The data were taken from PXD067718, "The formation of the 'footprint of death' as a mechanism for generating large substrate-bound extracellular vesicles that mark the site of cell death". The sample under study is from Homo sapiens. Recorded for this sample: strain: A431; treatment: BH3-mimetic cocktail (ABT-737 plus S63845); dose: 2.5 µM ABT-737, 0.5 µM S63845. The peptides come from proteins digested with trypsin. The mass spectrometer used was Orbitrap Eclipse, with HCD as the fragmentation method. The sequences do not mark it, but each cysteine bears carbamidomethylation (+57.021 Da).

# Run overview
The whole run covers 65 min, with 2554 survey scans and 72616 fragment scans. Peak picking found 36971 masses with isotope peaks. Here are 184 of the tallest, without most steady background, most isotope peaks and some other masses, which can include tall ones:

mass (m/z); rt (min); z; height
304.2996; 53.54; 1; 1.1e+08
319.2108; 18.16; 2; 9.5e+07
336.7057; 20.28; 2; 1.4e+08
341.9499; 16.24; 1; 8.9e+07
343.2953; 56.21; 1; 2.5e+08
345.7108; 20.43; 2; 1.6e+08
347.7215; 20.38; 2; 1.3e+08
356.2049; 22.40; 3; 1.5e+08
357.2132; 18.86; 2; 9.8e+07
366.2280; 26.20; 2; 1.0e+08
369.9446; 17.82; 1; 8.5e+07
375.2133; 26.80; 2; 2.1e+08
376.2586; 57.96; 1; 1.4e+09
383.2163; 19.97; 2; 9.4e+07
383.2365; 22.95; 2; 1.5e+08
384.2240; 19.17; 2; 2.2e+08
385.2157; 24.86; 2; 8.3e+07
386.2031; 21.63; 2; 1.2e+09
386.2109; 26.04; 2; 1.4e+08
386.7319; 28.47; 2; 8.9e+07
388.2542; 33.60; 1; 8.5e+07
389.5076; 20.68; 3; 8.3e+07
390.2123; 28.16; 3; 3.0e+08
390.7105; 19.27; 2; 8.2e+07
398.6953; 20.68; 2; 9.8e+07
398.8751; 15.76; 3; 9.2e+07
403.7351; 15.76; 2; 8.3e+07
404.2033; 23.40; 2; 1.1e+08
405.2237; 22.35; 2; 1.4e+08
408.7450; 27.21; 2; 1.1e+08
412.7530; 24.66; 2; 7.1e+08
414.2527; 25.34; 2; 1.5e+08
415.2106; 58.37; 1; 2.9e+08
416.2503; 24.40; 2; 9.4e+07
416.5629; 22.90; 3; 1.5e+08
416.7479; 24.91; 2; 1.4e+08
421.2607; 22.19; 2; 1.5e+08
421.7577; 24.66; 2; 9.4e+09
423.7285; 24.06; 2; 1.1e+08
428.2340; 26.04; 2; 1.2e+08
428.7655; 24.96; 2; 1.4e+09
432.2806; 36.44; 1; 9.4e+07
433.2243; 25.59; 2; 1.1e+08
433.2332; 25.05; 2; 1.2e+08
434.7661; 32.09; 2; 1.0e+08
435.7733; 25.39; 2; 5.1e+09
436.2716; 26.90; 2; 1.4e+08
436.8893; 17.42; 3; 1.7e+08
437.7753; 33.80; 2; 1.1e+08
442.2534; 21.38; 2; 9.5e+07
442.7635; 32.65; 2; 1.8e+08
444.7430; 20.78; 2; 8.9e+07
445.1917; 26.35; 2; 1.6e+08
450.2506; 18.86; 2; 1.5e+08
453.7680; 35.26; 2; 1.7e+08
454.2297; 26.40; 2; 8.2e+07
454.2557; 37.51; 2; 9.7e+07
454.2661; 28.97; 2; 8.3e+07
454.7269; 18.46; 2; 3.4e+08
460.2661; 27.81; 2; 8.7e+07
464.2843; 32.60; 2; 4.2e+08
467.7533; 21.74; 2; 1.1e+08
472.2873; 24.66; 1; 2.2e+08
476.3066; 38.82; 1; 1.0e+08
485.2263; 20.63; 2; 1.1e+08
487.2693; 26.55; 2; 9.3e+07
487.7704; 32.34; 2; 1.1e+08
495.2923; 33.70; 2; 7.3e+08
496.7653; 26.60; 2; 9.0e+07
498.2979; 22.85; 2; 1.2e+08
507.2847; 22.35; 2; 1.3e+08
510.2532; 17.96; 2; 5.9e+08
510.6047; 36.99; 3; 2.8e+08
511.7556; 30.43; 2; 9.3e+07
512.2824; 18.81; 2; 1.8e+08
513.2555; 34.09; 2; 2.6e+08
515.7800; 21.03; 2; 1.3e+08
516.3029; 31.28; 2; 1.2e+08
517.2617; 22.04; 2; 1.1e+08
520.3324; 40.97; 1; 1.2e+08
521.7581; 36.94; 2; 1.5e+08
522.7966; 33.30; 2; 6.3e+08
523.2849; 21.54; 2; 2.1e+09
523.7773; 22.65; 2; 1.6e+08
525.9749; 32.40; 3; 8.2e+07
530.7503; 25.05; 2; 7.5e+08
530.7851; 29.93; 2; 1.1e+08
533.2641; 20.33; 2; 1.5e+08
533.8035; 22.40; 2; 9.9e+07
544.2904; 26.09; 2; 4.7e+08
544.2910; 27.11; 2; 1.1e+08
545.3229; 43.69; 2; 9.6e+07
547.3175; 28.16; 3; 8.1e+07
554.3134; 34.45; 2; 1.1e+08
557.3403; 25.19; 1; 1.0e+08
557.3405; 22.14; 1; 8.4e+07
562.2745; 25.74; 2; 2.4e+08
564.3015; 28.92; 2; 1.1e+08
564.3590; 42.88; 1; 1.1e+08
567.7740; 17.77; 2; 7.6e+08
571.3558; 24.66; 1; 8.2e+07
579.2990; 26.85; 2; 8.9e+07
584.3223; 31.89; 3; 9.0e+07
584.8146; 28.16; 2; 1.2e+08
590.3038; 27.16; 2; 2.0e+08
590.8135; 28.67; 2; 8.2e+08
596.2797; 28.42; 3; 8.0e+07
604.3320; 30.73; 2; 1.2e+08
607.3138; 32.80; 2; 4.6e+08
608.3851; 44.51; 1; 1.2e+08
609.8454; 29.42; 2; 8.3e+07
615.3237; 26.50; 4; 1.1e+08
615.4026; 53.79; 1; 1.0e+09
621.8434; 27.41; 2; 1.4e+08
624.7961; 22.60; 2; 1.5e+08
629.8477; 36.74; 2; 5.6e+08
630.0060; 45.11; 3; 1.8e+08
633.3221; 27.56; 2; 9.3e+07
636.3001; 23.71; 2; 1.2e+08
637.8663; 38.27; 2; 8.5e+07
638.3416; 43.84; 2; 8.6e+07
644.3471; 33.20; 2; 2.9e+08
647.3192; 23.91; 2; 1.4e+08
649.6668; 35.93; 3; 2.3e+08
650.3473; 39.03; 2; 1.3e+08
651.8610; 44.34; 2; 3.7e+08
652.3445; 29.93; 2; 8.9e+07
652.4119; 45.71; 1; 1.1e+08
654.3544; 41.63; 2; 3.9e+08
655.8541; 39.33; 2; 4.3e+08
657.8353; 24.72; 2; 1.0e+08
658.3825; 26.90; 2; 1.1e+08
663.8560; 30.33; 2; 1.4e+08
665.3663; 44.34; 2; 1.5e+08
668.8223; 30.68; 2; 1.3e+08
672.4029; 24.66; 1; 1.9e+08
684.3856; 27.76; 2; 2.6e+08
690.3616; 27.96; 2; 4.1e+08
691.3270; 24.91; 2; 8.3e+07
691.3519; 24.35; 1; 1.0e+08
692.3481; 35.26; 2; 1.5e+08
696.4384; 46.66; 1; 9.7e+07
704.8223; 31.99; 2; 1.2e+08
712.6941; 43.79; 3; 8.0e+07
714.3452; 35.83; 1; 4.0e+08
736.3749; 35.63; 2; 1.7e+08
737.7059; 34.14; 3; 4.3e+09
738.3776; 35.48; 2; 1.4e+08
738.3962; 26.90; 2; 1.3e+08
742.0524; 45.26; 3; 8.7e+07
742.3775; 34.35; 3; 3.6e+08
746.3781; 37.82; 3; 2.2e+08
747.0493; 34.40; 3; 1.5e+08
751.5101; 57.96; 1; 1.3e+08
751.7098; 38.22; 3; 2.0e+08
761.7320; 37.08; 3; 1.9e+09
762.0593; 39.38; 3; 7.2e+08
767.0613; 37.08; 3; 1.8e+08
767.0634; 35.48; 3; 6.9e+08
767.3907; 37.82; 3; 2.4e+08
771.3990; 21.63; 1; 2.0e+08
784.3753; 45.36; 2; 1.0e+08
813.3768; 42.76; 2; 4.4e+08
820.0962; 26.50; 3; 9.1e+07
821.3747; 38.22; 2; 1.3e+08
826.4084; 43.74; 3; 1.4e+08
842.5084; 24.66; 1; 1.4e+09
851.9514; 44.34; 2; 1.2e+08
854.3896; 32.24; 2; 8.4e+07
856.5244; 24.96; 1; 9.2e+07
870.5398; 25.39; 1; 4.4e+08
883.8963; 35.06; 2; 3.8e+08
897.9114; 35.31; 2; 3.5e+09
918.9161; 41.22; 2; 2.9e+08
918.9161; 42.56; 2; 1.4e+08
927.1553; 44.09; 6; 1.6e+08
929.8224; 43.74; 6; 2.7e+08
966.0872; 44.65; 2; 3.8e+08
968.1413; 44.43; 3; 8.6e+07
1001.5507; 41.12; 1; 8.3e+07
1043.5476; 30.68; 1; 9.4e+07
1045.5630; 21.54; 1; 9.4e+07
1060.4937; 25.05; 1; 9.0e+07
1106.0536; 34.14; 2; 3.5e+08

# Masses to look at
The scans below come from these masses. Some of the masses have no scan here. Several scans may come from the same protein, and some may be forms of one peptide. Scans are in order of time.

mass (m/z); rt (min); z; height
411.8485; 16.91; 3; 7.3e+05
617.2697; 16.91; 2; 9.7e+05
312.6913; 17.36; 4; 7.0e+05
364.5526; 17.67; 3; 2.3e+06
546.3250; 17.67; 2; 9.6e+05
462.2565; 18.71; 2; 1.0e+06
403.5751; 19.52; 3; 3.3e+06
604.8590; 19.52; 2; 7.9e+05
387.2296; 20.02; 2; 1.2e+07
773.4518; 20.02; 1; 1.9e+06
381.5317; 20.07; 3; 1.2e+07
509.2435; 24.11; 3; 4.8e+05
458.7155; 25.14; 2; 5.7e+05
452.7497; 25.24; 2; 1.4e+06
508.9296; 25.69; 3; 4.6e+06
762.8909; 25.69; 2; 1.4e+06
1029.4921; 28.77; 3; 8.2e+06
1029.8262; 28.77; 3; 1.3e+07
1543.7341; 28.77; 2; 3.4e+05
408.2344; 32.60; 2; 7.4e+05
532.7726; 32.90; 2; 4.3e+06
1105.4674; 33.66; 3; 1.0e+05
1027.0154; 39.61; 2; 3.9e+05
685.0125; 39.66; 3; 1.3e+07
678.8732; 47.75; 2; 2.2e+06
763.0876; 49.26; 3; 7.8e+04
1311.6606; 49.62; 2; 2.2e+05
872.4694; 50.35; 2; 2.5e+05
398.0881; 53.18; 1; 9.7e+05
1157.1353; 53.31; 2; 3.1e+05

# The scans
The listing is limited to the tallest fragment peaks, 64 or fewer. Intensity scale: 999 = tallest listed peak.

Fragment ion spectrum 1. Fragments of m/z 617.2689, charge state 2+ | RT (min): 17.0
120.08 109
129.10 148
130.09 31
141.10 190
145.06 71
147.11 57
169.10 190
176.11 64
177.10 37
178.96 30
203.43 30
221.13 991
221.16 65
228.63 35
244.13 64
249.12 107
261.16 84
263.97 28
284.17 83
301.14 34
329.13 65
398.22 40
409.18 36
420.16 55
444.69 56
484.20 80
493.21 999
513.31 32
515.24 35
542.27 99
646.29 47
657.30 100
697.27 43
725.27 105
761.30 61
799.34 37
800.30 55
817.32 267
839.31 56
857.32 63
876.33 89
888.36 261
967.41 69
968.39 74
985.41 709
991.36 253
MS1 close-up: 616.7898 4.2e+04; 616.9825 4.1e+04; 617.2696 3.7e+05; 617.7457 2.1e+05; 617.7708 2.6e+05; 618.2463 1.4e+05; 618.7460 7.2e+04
Marked peaks: {"y1": 147.11, "y2": 261.16, "y3": 398.22, "y5": 542.27, "y6": 657.30, "y7": 817.32, "y8": 888.36, "y8++": 444.69, "y9": 985.41, "y9++": 493.21, "b2": 249.12, "y1-H2O": 129.10, "y1-NH3": 130.09, "y2-NH3": 244.13, "y7-NH3": 800.30, "y9-H2O": 967.41, "y9-NH3": 968.39, "y9-H2O++": 484.20, "a2": 221.13, "PA-CO internal": 141.10, "GS internal": 145.06, "PA internal": 169.10, "PAC internal": 329.13, "imm(F)": 120.08}
Assignment: TFPACDGSHNK - 99%

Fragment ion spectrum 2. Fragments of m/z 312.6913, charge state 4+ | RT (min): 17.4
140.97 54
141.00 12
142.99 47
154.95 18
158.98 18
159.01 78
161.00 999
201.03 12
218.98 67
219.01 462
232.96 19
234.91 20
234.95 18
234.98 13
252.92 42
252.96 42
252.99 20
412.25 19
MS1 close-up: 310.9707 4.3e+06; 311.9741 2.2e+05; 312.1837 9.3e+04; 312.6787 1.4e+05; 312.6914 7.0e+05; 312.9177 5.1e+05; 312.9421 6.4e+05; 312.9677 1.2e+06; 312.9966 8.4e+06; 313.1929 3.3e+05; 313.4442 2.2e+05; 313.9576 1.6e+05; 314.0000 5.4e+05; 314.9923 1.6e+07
Marked peaks: {"b8++": 412.25}
Assignment: RRPIATAGLHR - 60%; or something else - 40%

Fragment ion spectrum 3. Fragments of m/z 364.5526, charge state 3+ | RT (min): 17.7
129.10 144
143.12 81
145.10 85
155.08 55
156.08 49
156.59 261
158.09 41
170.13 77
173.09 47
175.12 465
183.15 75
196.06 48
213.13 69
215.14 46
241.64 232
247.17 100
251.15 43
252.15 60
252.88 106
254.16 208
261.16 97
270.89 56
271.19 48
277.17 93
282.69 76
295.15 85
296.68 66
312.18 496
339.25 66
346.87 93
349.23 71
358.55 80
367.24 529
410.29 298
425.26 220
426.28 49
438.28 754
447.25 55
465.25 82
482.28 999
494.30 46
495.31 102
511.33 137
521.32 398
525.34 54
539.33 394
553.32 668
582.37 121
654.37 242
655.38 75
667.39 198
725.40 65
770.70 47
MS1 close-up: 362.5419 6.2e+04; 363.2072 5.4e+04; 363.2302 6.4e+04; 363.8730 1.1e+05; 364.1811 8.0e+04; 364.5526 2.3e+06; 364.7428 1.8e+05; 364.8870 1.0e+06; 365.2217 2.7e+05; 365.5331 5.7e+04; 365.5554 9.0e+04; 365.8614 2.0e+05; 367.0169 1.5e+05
Marked peaks: {"y1": 175.12, "y2": 312.18, "y2++": 156.59, "y3": 425.26, "y3++": 213.13, "y4": 482.28, "y4++": 241.64, "y5": 553.32, "y5++": 277.17, "y6": 654.37, "y7": 725.40, "b2": 254.16, "b3": 367.24, "b4": 438.28, "b5": 539.33, "b7": 667.39, "y1-NH3": 158.09, "y2-NH3": 295.15, "y4-NH3": 465.25, "b3-H2O": 349.23, "b5-H2O": 521.32, "b5-H2O++": 261.16, "b6-H2O++": 296.68, "a3": 339.25, "a4": 410.29, "a5": 511.33, "precursor-H2O+++": 358.55, "AT-CO internal": 145.10, "AT-H2O internal": 155.08, "AT internal": 173.09, "LH internal": 251.15}
Assignment: RPIATAGLHR - 99%

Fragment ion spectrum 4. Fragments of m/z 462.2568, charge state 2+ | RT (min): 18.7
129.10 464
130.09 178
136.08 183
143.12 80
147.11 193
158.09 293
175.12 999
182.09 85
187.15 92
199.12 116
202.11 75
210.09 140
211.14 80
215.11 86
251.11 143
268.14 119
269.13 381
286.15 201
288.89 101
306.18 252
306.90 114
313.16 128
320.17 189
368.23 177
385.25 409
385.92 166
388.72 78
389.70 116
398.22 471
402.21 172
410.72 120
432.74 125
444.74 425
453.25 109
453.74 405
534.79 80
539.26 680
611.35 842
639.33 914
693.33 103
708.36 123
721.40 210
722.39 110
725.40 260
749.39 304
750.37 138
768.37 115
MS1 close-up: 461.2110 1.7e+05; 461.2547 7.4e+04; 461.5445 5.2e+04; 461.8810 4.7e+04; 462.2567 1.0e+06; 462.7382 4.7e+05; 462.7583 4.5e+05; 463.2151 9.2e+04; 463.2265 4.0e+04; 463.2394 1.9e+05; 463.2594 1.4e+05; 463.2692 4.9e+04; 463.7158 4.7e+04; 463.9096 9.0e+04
Marked peaks: {"y1": 175.12, "y3": 385.25, "y5": 611.35, "y5++": 306.18, "y6": 725.40, "b1": 199.12, "b2": 313.16, "b4": 539.26, "b6": 749.39, "y1-NH3": 158.09, "y3-NH3": 368.23, "y6-NH3": 708.36, "a6": 721.40, "precursor-H2O++": 453.25, "PL internal": 211.14}
Assignment: [Acetyl]-RNPEPLR - 90%

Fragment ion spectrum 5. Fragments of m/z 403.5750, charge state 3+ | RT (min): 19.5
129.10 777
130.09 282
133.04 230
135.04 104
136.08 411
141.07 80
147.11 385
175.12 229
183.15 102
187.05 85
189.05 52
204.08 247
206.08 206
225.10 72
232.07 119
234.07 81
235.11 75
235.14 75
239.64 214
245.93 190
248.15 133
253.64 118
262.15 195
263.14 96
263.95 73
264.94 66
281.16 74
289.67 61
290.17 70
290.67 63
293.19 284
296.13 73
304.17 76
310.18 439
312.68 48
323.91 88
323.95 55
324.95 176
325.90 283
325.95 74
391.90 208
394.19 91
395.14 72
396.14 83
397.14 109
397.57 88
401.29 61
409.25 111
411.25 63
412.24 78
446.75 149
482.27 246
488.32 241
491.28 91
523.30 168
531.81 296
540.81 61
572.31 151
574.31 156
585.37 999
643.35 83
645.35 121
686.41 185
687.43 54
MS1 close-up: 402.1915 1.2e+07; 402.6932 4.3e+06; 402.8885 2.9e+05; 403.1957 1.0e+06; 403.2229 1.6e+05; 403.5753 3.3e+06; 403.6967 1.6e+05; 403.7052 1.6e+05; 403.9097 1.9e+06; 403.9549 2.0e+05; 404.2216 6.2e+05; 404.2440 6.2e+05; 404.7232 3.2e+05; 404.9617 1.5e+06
Marked peaks: {"y1": 175.12, "y3": 401.29, "y4": 488.32, "y5": 585.37, "y5++": 293.19, "y6": 686.41, "y7++": 412.24, "y9++": 491.28, "y10++": 540.81, "b5": 523.30, "b5++": 262.15, "b6++": 312.68, "y8-H2O++": 446.75, "y9-H2O++": 482.27, "y10-H2O++": 531.81, "b5-NH3++": 253.64, "b6-NH3++": 304.17, "precursor-H2O+++": 397.57, "ASH internal": 296.13}
Assignment: KVASHTPSLLR - 99%

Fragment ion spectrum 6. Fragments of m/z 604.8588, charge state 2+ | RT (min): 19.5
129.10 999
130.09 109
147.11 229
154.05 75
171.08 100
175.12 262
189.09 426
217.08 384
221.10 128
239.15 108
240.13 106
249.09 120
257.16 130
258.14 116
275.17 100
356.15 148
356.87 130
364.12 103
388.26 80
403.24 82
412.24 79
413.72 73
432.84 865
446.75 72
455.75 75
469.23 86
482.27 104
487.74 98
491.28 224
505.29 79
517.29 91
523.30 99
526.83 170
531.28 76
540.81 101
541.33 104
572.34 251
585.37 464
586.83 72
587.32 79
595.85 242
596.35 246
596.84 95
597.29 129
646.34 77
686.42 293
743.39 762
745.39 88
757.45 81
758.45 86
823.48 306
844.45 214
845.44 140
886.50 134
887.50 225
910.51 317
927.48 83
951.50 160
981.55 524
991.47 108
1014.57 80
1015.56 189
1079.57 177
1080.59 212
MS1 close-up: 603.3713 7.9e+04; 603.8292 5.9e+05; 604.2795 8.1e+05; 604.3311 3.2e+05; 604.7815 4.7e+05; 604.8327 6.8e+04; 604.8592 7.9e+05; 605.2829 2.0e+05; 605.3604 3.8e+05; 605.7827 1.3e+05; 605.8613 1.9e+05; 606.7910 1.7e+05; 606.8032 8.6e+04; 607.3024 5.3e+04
The same neutral mass as scan 5, at another charge and at about the same time. Shared peaks include scan 5's b5, y1, y5, y6, y7++, y9++ and y10++.
Marked peaks: {"y1": 175.12, "y5": 585.37, "y6": 686.42, "y7": 823.48, "y7++": 412.24, "y8": 910.51, "y8++": 455.75, "y9": 981.55, "y9++": 491.28, "y10++": 540.81, "b5": 523.30, "y7-H2O++": 403.24, "y8-H2O++": 446.75, "y9-H2O++": 482.27, "b5-H2O": 505.29, "precursor-H2O++": 595.85, "precursor-NH3++": 596.35, "VAS-H2O internal": 240.13, "VAS internal": 258.14}
Assignment: KVASHTPSLLR - 99%
Probable second peptide in the scan: SEM[Oxidation]TPEELQK, charge 2, m/z 604.28; its peaks: y1 147.11, b2 217.08, y2 275.17, b3 364.12, y3 388.26, y5 646.34, y6 743.39, y8 991.47

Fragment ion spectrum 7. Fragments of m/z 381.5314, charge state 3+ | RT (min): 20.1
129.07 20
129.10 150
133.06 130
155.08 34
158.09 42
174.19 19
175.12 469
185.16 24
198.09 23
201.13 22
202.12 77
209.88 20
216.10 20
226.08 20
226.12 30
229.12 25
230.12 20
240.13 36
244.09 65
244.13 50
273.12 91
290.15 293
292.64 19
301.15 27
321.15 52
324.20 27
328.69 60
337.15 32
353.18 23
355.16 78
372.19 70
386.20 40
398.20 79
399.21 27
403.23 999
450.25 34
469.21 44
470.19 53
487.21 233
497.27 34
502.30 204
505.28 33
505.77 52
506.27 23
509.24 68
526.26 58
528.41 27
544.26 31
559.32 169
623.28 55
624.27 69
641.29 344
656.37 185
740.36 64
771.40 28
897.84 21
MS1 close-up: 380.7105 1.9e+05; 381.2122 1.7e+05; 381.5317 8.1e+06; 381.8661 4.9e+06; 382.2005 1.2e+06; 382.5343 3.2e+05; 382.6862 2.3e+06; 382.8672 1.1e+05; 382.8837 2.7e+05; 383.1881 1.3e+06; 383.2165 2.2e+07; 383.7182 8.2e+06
Marked peaks: {"y1": 175.12, "y2": 290.15, "y3": 403.23, "y3++": 202.12, "y4": 502.30, "b5": 641.29, "b6": 740.36, "y1-NH3": 158.09, "y2-NH3": 273.12, "y3-NH3": 386.20, "y8-H2O++": 505.77, "y8-NH3++": 506.27, "b5-NH3": 624.27, "LD internal": 229.12}
Assignment: NYYSLVLDR - 70%; or PGAEQTGIQNK - 10%; or something else - 20%
Another sequence also explains some of the peaks.

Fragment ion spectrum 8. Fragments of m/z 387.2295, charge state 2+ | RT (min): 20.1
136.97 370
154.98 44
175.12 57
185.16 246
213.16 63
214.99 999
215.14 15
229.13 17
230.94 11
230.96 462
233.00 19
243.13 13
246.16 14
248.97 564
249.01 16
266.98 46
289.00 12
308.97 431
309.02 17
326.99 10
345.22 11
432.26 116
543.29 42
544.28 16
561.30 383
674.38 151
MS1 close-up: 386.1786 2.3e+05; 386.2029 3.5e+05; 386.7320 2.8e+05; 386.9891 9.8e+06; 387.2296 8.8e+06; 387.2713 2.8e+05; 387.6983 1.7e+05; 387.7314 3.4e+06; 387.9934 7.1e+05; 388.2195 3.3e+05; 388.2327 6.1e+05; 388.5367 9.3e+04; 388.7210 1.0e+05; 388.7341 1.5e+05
Marked peaks: {"y1": 175.12, "y2": 246.16, "y3": 345.22, "y4": 432.26, "y5": 561.30, "y6": 674.38, "b2": 213.16, "y2-NH3": 229.13, "y5-H2O": 543.29, "a2": 185.16}
Assignment: VLESVAR - 99%

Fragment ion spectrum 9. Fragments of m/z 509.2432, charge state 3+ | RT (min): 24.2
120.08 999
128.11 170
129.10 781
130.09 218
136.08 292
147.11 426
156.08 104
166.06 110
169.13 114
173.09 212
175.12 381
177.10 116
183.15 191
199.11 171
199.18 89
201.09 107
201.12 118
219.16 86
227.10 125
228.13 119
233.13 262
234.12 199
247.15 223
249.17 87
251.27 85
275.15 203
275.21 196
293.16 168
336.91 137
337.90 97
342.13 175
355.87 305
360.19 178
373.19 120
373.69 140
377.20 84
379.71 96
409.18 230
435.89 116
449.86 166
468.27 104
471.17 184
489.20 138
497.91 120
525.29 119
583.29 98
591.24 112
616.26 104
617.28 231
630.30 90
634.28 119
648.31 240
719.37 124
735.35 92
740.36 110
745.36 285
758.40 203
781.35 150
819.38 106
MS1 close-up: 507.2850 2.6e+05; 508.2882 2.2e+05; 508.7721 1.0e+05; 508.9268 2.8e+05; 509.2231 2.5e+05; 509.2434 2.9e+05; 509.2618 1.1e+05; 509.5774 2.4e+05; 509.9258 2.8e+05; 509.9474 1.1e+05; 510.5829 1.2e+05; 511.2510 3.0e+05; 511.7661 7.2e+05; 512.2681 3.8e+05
Marked peaks: {"y1": 147.11, "y2": 275.21, "y5": 648.31, "y6": 745.36, "y6++": 373.19, "y10++": 617.28, "b2": 293.16, "b5": 634.28, "b6": 781.35, "y1-H2O": 129.10, "y1-NH3": 130.09, "y5-H2O": 630.30, "b2-H2O": 275.15, "b5-H2O": 616.26, "a1": 128.11, "PED internal": 342.13, "PEED internal": 471.17, "PEDF internal": 489.20, "imm(F)": 120.08}
Assignment: [Acetyl]-LHPEDFPEEDKK - 85%; or something else - 15%

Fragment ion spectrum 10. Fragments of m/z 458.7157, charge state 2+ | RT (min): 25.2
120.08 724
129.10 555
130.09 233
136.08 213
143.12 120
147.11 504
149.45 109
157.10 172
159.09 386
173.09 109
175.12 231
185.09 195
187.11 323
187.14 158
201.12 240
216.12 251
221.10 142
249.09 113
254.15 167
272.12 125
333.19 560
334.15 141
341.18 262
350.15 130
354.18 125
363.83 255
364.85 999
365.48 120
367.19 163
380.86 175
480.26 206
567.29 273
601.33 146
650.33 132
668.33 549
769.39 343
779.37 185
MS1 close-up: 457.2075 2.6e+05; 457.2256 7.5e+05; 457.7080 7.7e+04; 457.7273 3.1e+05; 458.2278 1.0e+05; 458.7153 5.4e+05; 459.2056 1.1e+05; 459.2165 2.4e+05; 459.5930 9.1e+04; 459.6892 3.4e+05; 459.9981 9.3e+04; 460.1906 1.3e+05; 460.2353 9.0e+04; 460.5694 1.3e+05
Marked peaks: {"y1": 147.11, "y2": 333.19, "y3": 480.26, "y4": 567.29, "y5": 668.33, "y6": 769.39, "b2": 249.09, "b3": 350.15, "y1-H2O": 129.10, "y1-NH3": 130.09, "y5-H2O": 650.33, "b2-CH4SO": 185.09, "a2": 221.10, "FW internal": 334.15, "imm(F)": 120.08, "imm(W)": 159.09}
Assignment: M[Oxidation]TTSFWK - 99%

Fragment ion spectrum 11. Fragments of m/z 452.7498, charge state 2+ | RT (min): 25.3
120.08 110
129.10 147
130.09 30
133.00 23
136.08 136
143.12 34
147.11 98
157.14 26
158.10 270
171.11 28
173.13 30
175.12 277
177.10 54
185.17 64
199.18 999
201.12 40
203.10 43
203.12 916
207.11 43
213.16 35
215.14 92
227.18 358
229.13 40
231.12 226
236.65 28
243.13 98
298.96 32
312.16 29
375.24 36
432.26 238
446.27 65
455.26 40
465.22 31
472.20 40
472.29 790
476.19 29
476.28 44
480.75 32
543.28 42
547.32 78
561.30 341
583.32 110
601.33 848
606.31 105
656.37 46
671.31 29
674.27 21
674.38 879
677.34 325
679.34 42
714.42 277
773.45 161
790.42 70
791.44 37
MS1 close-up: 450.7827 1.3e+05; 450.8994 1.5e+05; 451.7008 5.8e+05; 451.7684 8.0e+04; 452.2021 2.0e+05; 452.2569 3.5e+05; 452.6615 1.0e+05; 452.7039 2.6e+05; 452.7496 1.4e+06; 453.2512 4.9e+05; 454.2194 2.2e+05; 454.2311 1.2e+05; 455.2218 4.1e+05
Against scan 8, this peptide measures about 131.04 Da heavier. The peaks in common include scan 8's y1, y4, y5 and y6.
Marked peaks: {"y1": 175.12, "y4": 432.26, "y5": 561.30, "y6": 674.38, "y7": 773.45, "b2": 231.12, "y2-NH3": 229.13, "a2": 203.12}
Assignment: MVLESVAR - 98%

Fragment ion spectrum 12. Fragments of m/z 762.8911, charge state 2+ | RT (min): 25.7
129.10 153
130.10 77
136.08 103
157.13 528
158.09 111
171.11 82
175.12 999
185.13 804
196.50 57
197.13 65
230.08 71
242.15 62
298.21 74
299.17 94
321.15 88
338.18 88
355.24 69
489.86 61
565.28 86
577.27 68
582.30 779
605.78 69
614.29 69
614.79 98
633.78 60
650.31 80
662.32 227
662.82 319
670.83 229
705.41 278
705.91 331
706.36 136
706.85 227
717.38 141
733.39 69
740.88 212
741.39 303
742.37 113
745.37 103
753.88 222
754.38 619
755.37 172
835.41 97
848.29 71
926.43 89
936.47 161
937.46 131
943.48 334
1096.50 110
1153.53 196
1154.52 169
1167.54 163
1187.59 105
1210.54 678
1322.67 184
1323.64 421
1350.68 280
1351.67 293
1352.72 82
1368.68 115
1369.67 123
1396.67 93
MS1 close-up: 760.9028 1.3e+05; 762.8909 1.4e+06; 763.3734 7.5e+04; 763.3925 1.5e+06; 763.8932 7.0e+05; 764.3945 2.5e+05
Marked peaks: {"y1": 175.12, "y2": 338.18, "y4": 582.30, "y10++": 614.29, "y11++": 670.83, "y12++": 706.36, "b2": 185.13, "b3": 298.21, "b4": 355.24, "b9": 943.48, "b11": 1187.59, "b12": 1350.68, "y1-NH3": 158.09, "y2-NH3": 321.15, "y4-NH3": 565.28, "y6-NH3": 835.41, "y7-NH3": 936.47, "y8-NH3": 1096.50, "y9-NH3": 1153.53, "y9-NH3++": 577.27, "y10-NH3": 1210.54, "y10-NH3++": 605.78, "y11-H2O": 1322.67, "y11-NH3": 1323.64, "y11-NH3++": 662.32, "a2": 157.13, "precursor-H2O++": 753.88, "precursor-NH3++": 754.38, "LG internal": 171.11, "ALG internal": 242.15, "ALGG internal": 299.17, "imm(Y)": 136.08, "y10++ iso1": 614.79, "y11-NH3++ iso1": 662.82, "b12 iso1": 1351.67}
Assignment: LALGGCTNRPFYR - 99%

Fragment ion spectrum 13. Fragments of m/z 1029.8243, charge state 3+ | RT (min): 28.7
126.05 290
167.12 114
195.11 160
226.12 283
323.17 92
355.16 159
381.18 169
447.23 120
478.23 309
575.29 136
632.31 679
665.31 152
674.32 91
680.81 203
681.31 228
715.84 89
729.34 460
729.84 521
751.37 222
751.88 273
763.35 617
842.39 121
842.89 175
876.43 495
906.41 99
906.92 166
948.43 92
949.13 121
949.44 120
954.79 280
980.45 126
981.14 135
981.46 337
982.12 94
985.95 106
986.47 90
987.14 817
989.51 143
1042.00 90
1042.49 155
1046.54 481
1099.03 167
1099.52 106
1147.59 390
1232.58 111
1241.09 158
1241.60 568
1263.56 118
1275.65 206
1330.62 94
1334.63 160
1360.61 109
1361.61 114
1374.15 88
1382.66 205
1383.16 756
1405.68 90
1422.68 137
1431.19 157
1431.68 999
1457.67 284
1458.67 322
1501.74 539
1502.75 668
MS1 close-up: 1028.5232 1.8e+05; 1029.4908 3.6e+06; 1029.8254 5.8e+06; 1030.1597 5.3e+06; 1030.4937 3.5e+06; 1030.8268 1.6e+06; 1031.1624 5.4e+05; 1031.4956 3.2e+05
Marked peaks: {"y5": 447.23, "y7": 575.29, "y8": 632.31, "y9": 763.35, "y10": 876.43, "y11": 989.51, "y12": 1046.54, "y13": 1147.59, "y14": 1275.65, "y16": 1501.74, "y16++": 751.37, "y26++": 1241.09, "y29++": 1382.66, "y30++": 1431.19, "b3": 226.12, "b4": 323.17, "b14": 1241.60, "b16": 1457.67, "b16++": 729.34, "b19++": 906.41, "y21-H2O++": 986.47, "y26-NH3++": 1232.58, "y29-NH3++": 1374.15, "PP-CO internal": 167.12, "PP internal": 195.11, "EQP internal": 355.16, "PPGE internal": 381.18, "PPPGE internal": 478.23, "b16++ iso1": 729.84, "y16++ iso1": 751.88, "b19++ iso1": 906.92, "y29++ iso1": 1383.16, "y30++ iso1": 1431.68, "b16 iso1": 1458.67, "y16 iso1": 1502.75}
Assignment: GAPPPGEPGLSHSGSEQPEQTGLLMGGASGGAR picked at isotope +1 - 90%

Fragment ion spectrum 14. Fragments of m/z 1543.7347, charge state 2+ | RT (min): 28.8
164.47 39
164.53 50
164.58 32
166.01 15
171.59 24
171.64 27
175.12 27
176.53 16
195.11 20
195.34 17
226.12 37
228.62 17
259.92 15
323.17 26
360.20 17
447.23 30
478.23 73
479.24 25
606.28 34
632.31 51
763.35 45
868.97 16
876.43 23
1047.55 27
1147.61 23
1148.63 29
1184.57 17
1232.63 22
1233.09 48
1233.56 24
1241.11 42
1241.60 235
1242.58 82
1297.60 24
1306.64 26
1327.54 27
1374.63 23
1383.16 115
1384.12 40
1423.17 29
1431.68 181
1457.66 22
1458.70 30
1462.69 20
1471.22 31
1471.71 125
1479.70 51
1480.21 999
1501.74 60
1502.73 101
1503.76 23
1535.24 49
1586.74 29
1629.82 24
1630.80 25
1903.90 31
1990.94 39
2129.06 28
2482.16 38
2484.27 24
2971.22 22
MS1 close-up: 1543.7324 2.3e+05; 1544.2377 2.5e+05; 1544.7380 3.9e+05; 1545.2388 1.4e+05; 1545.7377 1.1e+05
Marked peaks: {"y1": 175.12, "y4": 360.20, "y5": 447.23, "y8": 632.31, "y9": 763.35, "y10": 876.43, "y13": 1147.61, "y16": 1501.74, "y17": 1629.82, "y26++": 1241.11, "y31++": 1479.70, "b3": 226.12, "b4": 323.17, "b7": 606.28, "b13": 1184.57, "b14": 1241.60, "b16": 1457.66, "b30-NH3++": 1384.12, "precursor-NH3++": 1535.24, "y16 iso1": 1502.73}
Assignment: GAPPPGEPGLSHSGSEQPEQTGLLMGGASGGAR - 90%

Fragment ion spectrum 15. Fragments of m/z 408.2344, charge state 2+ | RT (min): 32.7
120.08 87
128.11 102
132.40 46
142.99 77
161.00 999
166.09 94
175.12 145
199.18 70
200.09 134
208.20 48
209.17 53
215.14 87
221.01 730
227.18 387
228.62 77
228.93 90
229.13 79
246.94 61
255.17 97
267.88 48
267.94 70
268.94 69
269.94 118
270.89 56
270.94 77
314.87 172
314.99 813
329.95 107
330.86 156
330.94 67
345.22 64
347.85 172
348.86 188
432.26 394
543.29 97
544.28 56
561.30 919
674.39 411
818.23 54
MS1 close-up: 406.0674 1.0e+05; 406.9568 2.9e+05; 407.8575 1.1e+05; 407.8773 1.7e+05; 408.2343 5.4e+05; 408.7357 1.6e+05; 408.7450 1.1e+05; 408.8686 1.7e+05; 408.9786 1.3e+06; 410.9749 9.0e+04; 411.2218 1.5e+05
Against scan 8, the neutral mass is about 42.01 Da heavier. The peaks in common include scan 8's y1, y3, y4, y5 and y6. Moved by the same mass: scan 8's b2 to 255.17.
Marked peaks: {"y1": 175.12, "y3": 345.22, "y4": 432.26, "y5": 561.30, "y6": 674.39, "b2": 255.17, "y2-NH3": 229.13, "y5-H2O": 543.29, "y5-NH3": 544.28, "a2": 227.18}
Assignment: [Acetyl]-VLESVAR - 99%

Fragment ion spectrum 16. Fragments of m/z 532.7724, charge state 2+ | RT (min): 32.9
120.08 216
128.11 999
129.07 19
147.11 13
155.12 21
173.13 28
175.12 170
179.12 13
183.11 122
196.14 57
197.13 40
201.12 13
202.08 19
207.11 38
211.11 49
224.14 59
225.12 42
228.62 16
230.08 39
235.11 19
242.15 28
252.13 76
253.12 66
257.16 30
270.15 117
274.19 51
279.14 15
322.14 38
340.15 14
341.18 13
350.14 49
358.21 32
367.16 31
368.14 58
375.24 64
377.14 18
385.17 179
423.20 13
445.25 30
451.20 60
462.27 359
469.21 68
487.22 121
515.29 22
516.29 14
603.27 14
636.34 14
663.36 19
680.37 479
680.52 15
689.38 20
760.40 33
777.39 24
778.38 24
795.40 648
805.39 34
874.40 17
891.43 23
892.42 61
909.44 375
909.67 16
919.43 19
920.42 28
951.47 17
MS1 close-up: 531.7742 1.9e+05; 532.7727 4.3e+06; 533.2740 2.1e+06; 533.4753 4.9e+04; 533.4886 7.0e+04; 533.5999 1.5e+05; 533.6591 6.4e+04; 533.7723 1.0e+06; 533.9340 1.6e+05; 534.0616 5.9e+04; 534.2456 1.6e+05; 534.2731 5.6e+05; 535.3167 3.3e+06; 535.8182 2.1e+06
Marked peaks: {"y1": 175.12, "y2": 274.19, "y3": 375.24, "y4": 462.27, "y6": 680.37, "y7": 795.40, "y8": 909.44, "b2": 270.15, "b3": 385.17, "y2-NH3": 257.16, "y3-NH3": 358.21, "y4-NH3": 445.25, "y5-H2O": 515.29, "y7-H2O": 777.39, "y7-NH3": 778.38, "y8-H2O": 891.43, "y8-NH3": 892.42, "b2-H2O": 252.13, "b2-NH3": 253.12, "b3-H2O": 367.16, "b3-NH3": 368.14, "a1": 128.11, "a2": 242.15, "TV-CO internal": 173.13, "TV-H2O internal": 183.11, "TV internal": 201.12, "ND-CO internal": 202.08, "ND internal": 230.08, "imm(F)": 120.08}
Assignment: [Acetyl]-LNDFASTVR - 70%; or something else - 30%

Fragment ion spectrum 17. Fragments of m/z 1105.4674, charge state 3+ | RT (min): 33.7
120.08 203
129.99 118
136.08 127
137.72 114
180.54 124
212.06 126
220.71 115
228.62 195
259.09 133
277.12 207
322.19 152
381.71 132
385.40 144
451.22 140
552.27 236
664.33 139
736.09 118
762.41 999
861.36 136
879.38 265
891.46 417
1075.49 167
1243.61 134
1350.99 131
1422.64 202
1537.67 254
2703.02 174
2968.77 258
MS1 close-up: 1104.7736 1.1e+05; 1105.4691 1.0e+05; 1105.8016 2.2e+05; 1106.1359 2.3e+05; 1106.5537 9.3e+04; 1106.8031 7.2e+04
Marked peaks: {"y2": 322.19, "y3": 451.22, "y4": 552.27, "y6": 762.41, "y6++": 381.71, "y7": 891.46, "y12": 1422.64, "y13": 1537.67, "b2": 277.12, "b7": 879.38, "b9": 1075.49, "b7-H2O": 861.36, "EE internal": 259.09, "imm(F)": 120.08}
Assignment: FEEESKEPVADEEEEDSDDDVEPITEFR - 90%

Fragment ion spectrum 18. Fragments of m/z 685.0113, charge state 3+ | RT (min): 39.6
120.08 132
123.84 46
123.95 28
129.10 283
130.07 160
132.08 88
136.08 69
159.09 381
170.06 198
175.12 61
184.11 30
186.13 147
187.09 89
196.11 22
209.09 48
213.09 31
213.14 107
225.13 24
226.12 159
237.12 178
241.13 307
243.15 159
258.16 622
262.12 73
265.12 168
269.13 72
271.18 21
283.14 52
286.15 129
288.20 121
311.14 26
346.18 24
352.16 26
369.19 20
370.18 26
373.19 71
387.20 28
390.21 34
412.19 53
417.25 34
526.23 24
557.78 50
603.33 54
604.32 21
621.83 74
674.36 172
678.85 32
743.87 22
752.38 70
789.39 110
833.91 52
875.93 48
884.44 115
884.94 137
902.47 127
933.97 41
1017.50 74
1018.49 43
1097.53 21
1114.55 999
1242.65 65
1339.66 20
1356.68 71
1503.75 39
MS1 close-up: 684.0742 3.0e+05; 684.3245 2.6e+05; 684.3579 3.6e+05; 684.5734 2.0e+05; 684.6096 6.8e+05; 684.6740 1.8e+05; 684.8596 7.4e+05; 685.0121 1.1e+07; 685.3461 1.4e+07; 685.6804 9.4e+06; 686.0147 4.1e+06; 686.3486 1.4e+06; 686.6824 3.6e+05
Marked peaks: {"y1": 175.12, "y2": 288.20, "y3": 417.25, "y4": 603.33, "y5": 674.36, "y6": 789.39, "y7": 902.47, "y8": 1017.50, "y9": 1114.55, "y9++": 557.78, "y10": 1242.65, "y10++": 621.83, "y11": 1356.68, "y11++": 678.85, "y12": 1503.75, "y12++": 752.38, "y13++": 833.91, "y14++": 884.44, "y15++": 933.97, "b2": 286.15, "b3": 387.20, "y2-NH3": 271.18, "y9-NH3": 1097.53, "y11-NH3": 1339.66, "y12-NH3++": 743.87, "y14-NH3++": 875.93, "b3-H2O": 369.19, "a2": 258.16, "PD internal": 213.09, "TY-CO internal": 237.12, "NK internal": 243.15, "FN internal": 262.12, "TY internal": 265.12, "YF-CO internal": 283.14, "YF internal": 311.14, "FNK internal": 390.21, "TYF internal": 412.19, "TYFN internal": 526.23, "imm(F)": 120.08, "imm(Y)": 136.08, "imm(W)": 159.09, "y14++ iso1": 884.94}
Assignment: WVTYFNKPDIDAWELR - 99%

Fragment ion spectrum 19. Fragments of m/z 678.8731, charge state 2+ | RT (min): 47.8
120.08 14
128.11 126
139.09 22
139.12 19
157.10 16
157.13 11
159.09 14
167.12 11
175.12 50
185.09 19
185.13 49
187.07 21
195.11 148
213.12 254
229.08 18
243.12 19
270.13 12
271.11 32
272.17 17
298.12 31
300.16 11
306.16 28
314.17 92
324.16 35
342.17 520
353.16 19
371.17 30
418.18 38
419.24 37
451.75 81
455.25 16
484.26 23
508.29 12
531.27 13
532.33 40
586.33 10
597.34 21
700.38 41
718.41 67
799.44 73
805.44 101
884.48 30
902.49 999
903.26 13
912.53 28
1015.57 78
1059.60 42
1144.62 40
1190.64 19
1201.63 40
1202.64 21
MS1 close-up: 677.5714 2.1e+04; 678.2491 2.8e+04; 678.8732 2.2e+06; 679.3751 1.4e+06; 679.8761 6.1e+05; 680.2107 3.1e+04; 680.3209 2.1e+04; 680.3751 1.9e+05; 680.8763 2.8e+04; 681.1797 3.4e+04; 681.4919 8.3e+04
Marked peaks: {"y7": 902.49, "y7++": 451.75, "y8": 1015.57, "y8++": 508.29, "b2": 229.08, "b3": 342.17, "b4": 455.25, "y7-H2O": 884.48, "b3-H2O": 324.16, "a3": 314.17}
Assignment: [Acetyl]-ADILLREEDLK - 55%; or something else - 45%

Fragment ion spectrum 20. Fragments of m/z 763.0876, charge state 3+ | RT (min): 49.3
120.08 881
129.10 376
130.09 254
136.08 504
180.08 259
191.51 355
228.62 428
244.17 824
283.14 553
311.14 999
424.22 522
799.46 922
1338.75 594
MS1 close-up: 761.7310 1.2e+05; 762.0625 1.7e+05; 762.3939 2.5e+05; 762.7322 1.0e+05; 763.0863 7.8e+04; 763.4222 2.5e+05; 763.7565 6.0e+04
Marked peaks: {"y2": 244.17, "y7": 799.46, "y12": 1338.75, "b2": 311.14, "b3": 424.22, "y1-H2O": 129.10, "y1-NH3": 130.09, "a2": 283.14, "imm(F)": 120.08, "imm(Y)": 136.08}
Assignment: YFILPDSLPLDTLLVDVEPK - 90%

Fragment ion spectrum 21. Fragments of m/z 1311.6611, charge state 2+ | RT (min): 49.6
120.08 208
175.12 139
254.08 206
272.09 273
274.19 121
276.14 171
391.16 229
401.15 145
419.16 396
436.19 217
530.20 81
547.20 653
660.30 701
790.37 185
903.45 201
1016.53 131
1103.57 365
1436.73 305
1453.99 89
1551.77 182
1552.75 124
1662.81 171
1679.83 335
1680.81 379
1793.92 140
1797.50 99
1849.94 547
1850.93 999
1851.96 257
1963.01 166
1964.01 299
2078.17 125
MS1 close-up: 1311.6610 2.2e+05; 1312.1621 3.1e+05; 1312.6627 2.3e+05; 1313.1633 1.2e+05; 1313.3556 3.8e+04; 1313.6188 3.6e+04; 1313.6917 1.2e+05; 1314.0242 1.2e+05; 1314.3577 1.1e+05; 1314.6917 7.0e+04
Marked peaks: {"y1": 175.12, "y2": 274.19, "y7": 790.37, "y8": 903.45, "y9": 1016.53, "y10": 1103.57, "y13": 1436.73, "y14": 1551.77, "y15": 1679.83, "y17": 1849.94, "y18": 1963.01, "b2": 272.09, "b3": 419.16, "b5": 660.30, "y15-NH3": 1662.81, "b2-H2O": 254.08, "b3-H2O": 401.15, "b4-NH3": 530.20, "a3": 391.16, "FQ internal": 276.14, "imm(F)": 120.08, "y17 iso1": 1850.93, "y18 iso1": 1964.01}
Assignment: [Acetyl]-NDFQLIGIQDGYLSLLQDSGEVR - 75%; or something else - 25%

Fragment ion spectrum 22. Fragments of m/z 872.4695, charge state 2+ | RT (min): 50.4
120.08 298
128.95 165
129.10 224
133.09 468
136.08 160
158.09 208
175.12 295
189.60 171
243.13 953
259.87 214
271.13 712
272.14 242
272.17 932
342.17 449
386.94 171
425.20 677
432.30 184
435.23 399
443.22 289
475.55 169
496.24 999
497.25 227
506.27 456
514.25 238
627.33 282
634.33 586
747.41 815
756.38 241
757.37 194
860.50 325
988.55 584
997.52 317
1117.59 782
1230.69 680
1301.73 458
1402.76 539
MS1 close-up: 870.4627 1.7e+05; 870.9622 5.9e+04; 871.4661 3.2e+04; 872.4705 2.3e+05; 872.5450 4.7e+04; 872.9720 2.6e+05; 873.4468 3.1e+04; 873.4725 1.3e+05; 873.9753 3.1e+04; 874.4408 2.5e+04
Marked peaks: {"y1": 175.12, "y2": 272.17, "y3": 435.23, "y4": 506.27, "y5": 634.33, "y6": 747.41, "y7": 860.50, "y8": 988.55, "y9": 1117.59, "y10": 1230.69, "y11": 1301.73, "y12": 1402.76, "b2": 271.13, "b3": 342.17, "b4": 443.22, "b5": 514.25, "b6": 627.33, "b7": 756.38, "b9": 997.52, "y1-NH3": 158.09, "b4-H2O": 425.20, "b5-H2O": 496.24, "a2": 243.13, "imm(Y)": 136.08}
Assignment: [Acetyl]-DLATALEQLLQAYPR - 85%; or something else - 15%

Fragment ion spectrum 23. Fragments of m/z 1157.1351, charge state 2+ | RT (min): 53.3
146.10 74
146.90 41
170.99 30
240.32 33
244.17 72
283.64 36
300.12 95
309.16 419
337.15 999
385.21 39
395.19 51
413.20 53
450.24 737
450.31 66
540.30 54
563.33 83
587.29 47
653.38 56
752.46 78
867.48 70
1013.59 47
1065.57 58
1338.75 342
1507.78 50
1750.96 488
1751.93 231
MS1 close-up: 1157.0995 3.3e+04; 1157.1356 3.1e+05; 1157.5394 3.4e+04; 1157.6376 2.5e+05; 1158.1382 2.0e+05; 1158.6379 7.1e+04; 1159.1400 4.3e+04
Marked peaks: {"y2": 244.17, "y5": 587.29, "y9": 1013.59, "y12": 1338.75, "y16": 1750.96, "b2": 337.15, "b3": 450.24, "b4": 563.33, "a2": 309.16, "PDS internal": 300.12, "LPDS internal": 413.20, "PLDTL internal": 540.30, "PLDTLL internal": 653.38}
Assignment: [Delta:H(2)C(2)]-YFILPDSLPLDTLLVDVEPK - 40%; or something else - 60%

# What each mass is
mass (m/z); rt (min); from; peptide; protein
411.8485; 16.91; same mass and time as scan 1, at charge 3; TFPACDGSHNK; CISD2
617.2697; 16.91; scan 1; TFPACDGSHNK; CISD2
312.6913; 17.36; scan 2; RRPIATAGLHR (uncertain); NDUFC2 (or a close relative), if the peptide is right
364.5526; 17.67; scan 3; RPIATAGLHR; NDUFC2 (or a close relative)
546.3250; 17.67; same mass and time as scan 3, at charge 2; RPIATAGLHR; NDUFC2 (or a close relative)
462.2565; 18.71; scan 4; [Acetyl]-RNPEPLR; NDUFC2 (or a close relative)
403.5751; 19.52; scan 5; KVASHTPSLLR; BID
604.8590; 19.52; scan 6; KVASHTPSLLR; BID
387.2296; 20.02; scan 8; VLESVAR; CISD2
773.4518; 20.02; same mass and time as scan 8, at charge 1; VLESVAR; CISD2
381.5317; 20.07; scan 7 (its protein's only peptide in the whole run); NYYSLVLDR (uncertain); PCDHA9, if the peptide is right (rests on one peptide)
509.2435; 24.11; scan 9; [Acetyl]-LHPEDFPEEDKK; NDUFC2
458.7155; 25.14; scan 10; M[Oxidation]TTSFWK; MRPL35
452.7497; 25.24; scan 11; MVLESVAR; CISD2
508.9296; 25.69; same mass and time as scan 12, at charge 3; LALGGCTNRPFYR; MRPS16
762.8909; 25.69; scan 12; LALGGCTNRPFYR; MRPS16
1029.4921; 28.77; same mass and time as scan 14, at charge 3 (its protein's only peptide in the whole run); GAPPPGEPGLSHSGSEQPEQTGLLMGGASGGAR; BCAM (rests on one peptide)
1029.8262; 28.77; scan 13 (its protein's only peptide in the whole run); GAPPPGEPGLSHSGSEQPEQTGLLMGGASGGAR picked at isotope +1; BCAM (rests on one peptide)
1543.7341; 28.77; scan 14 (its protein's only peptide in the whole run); GAPPPGEPGLSHSGSEQPEQTGLLMGGASGGAR; BCAM (rests on one peptide)
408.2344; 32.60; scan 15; [Acetyl]-VLESVAR; CISD2
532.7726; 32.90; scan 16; [Acetyl]-LNDFASTVR (uncertain); COX5A, if the peptide is right
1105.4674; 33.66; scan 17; FEEESKEPVADEEEEDSDDDVEPITEFR; CLNS1A
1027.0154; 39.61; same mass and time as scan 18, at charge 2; WVTYFNKPDIDAWELR; COX5A
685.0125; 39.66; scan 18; WVTYFNKPDIDAWELR; COX5A
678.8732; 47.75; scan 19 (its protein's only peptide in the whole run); [Acetyl]-ADILLREEDLK (uncertain); VAC14, if the peptide is right (rests on one peptide)
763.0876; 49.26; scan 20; YFILPDSLPLDTLLVDVEPK; SNRPD1
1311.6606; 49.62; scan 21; [Acetyl]-NDFQLIGIQDGYLSLLQDSGEVR (uncertain); EIF5A, if the peptide is right
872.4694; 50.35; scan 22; [Acetyl]-DLATALEQLLQAYPR; BID
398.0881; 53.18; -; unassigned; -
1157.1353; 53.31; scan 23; [Delta:H(2)C(2)]-YFILPDSLPLDTLLVDVEPK (only a guess); SNRPD1, if the peptide is right

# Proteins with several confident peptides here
- Scans 1, 8, 11 and 15: 3 peptides of CDGSH iron-sulfur domain-containing protein 2 (CISD2, Q8N5K1). These scans cover residues 1-8 and 106-116 of its 135 residues.
- Scans 3, 4 and 9: 3 peptides of NADH dehydrogenase [ubiquinone] 1 subunit C2 (NDUFC2, O95298). These scans cover residues 5-11, 50-59 and 95-106 of its 119 residues. 2 of the peptides could also come from a close relative. Scan 2 may belong here too.
- Scans 5, 6 and 22: 2 peptides of BH3-interacting domain death agonist (BID, P55957). These scans cover residues 126-140 and 158-168 of its 195 residues.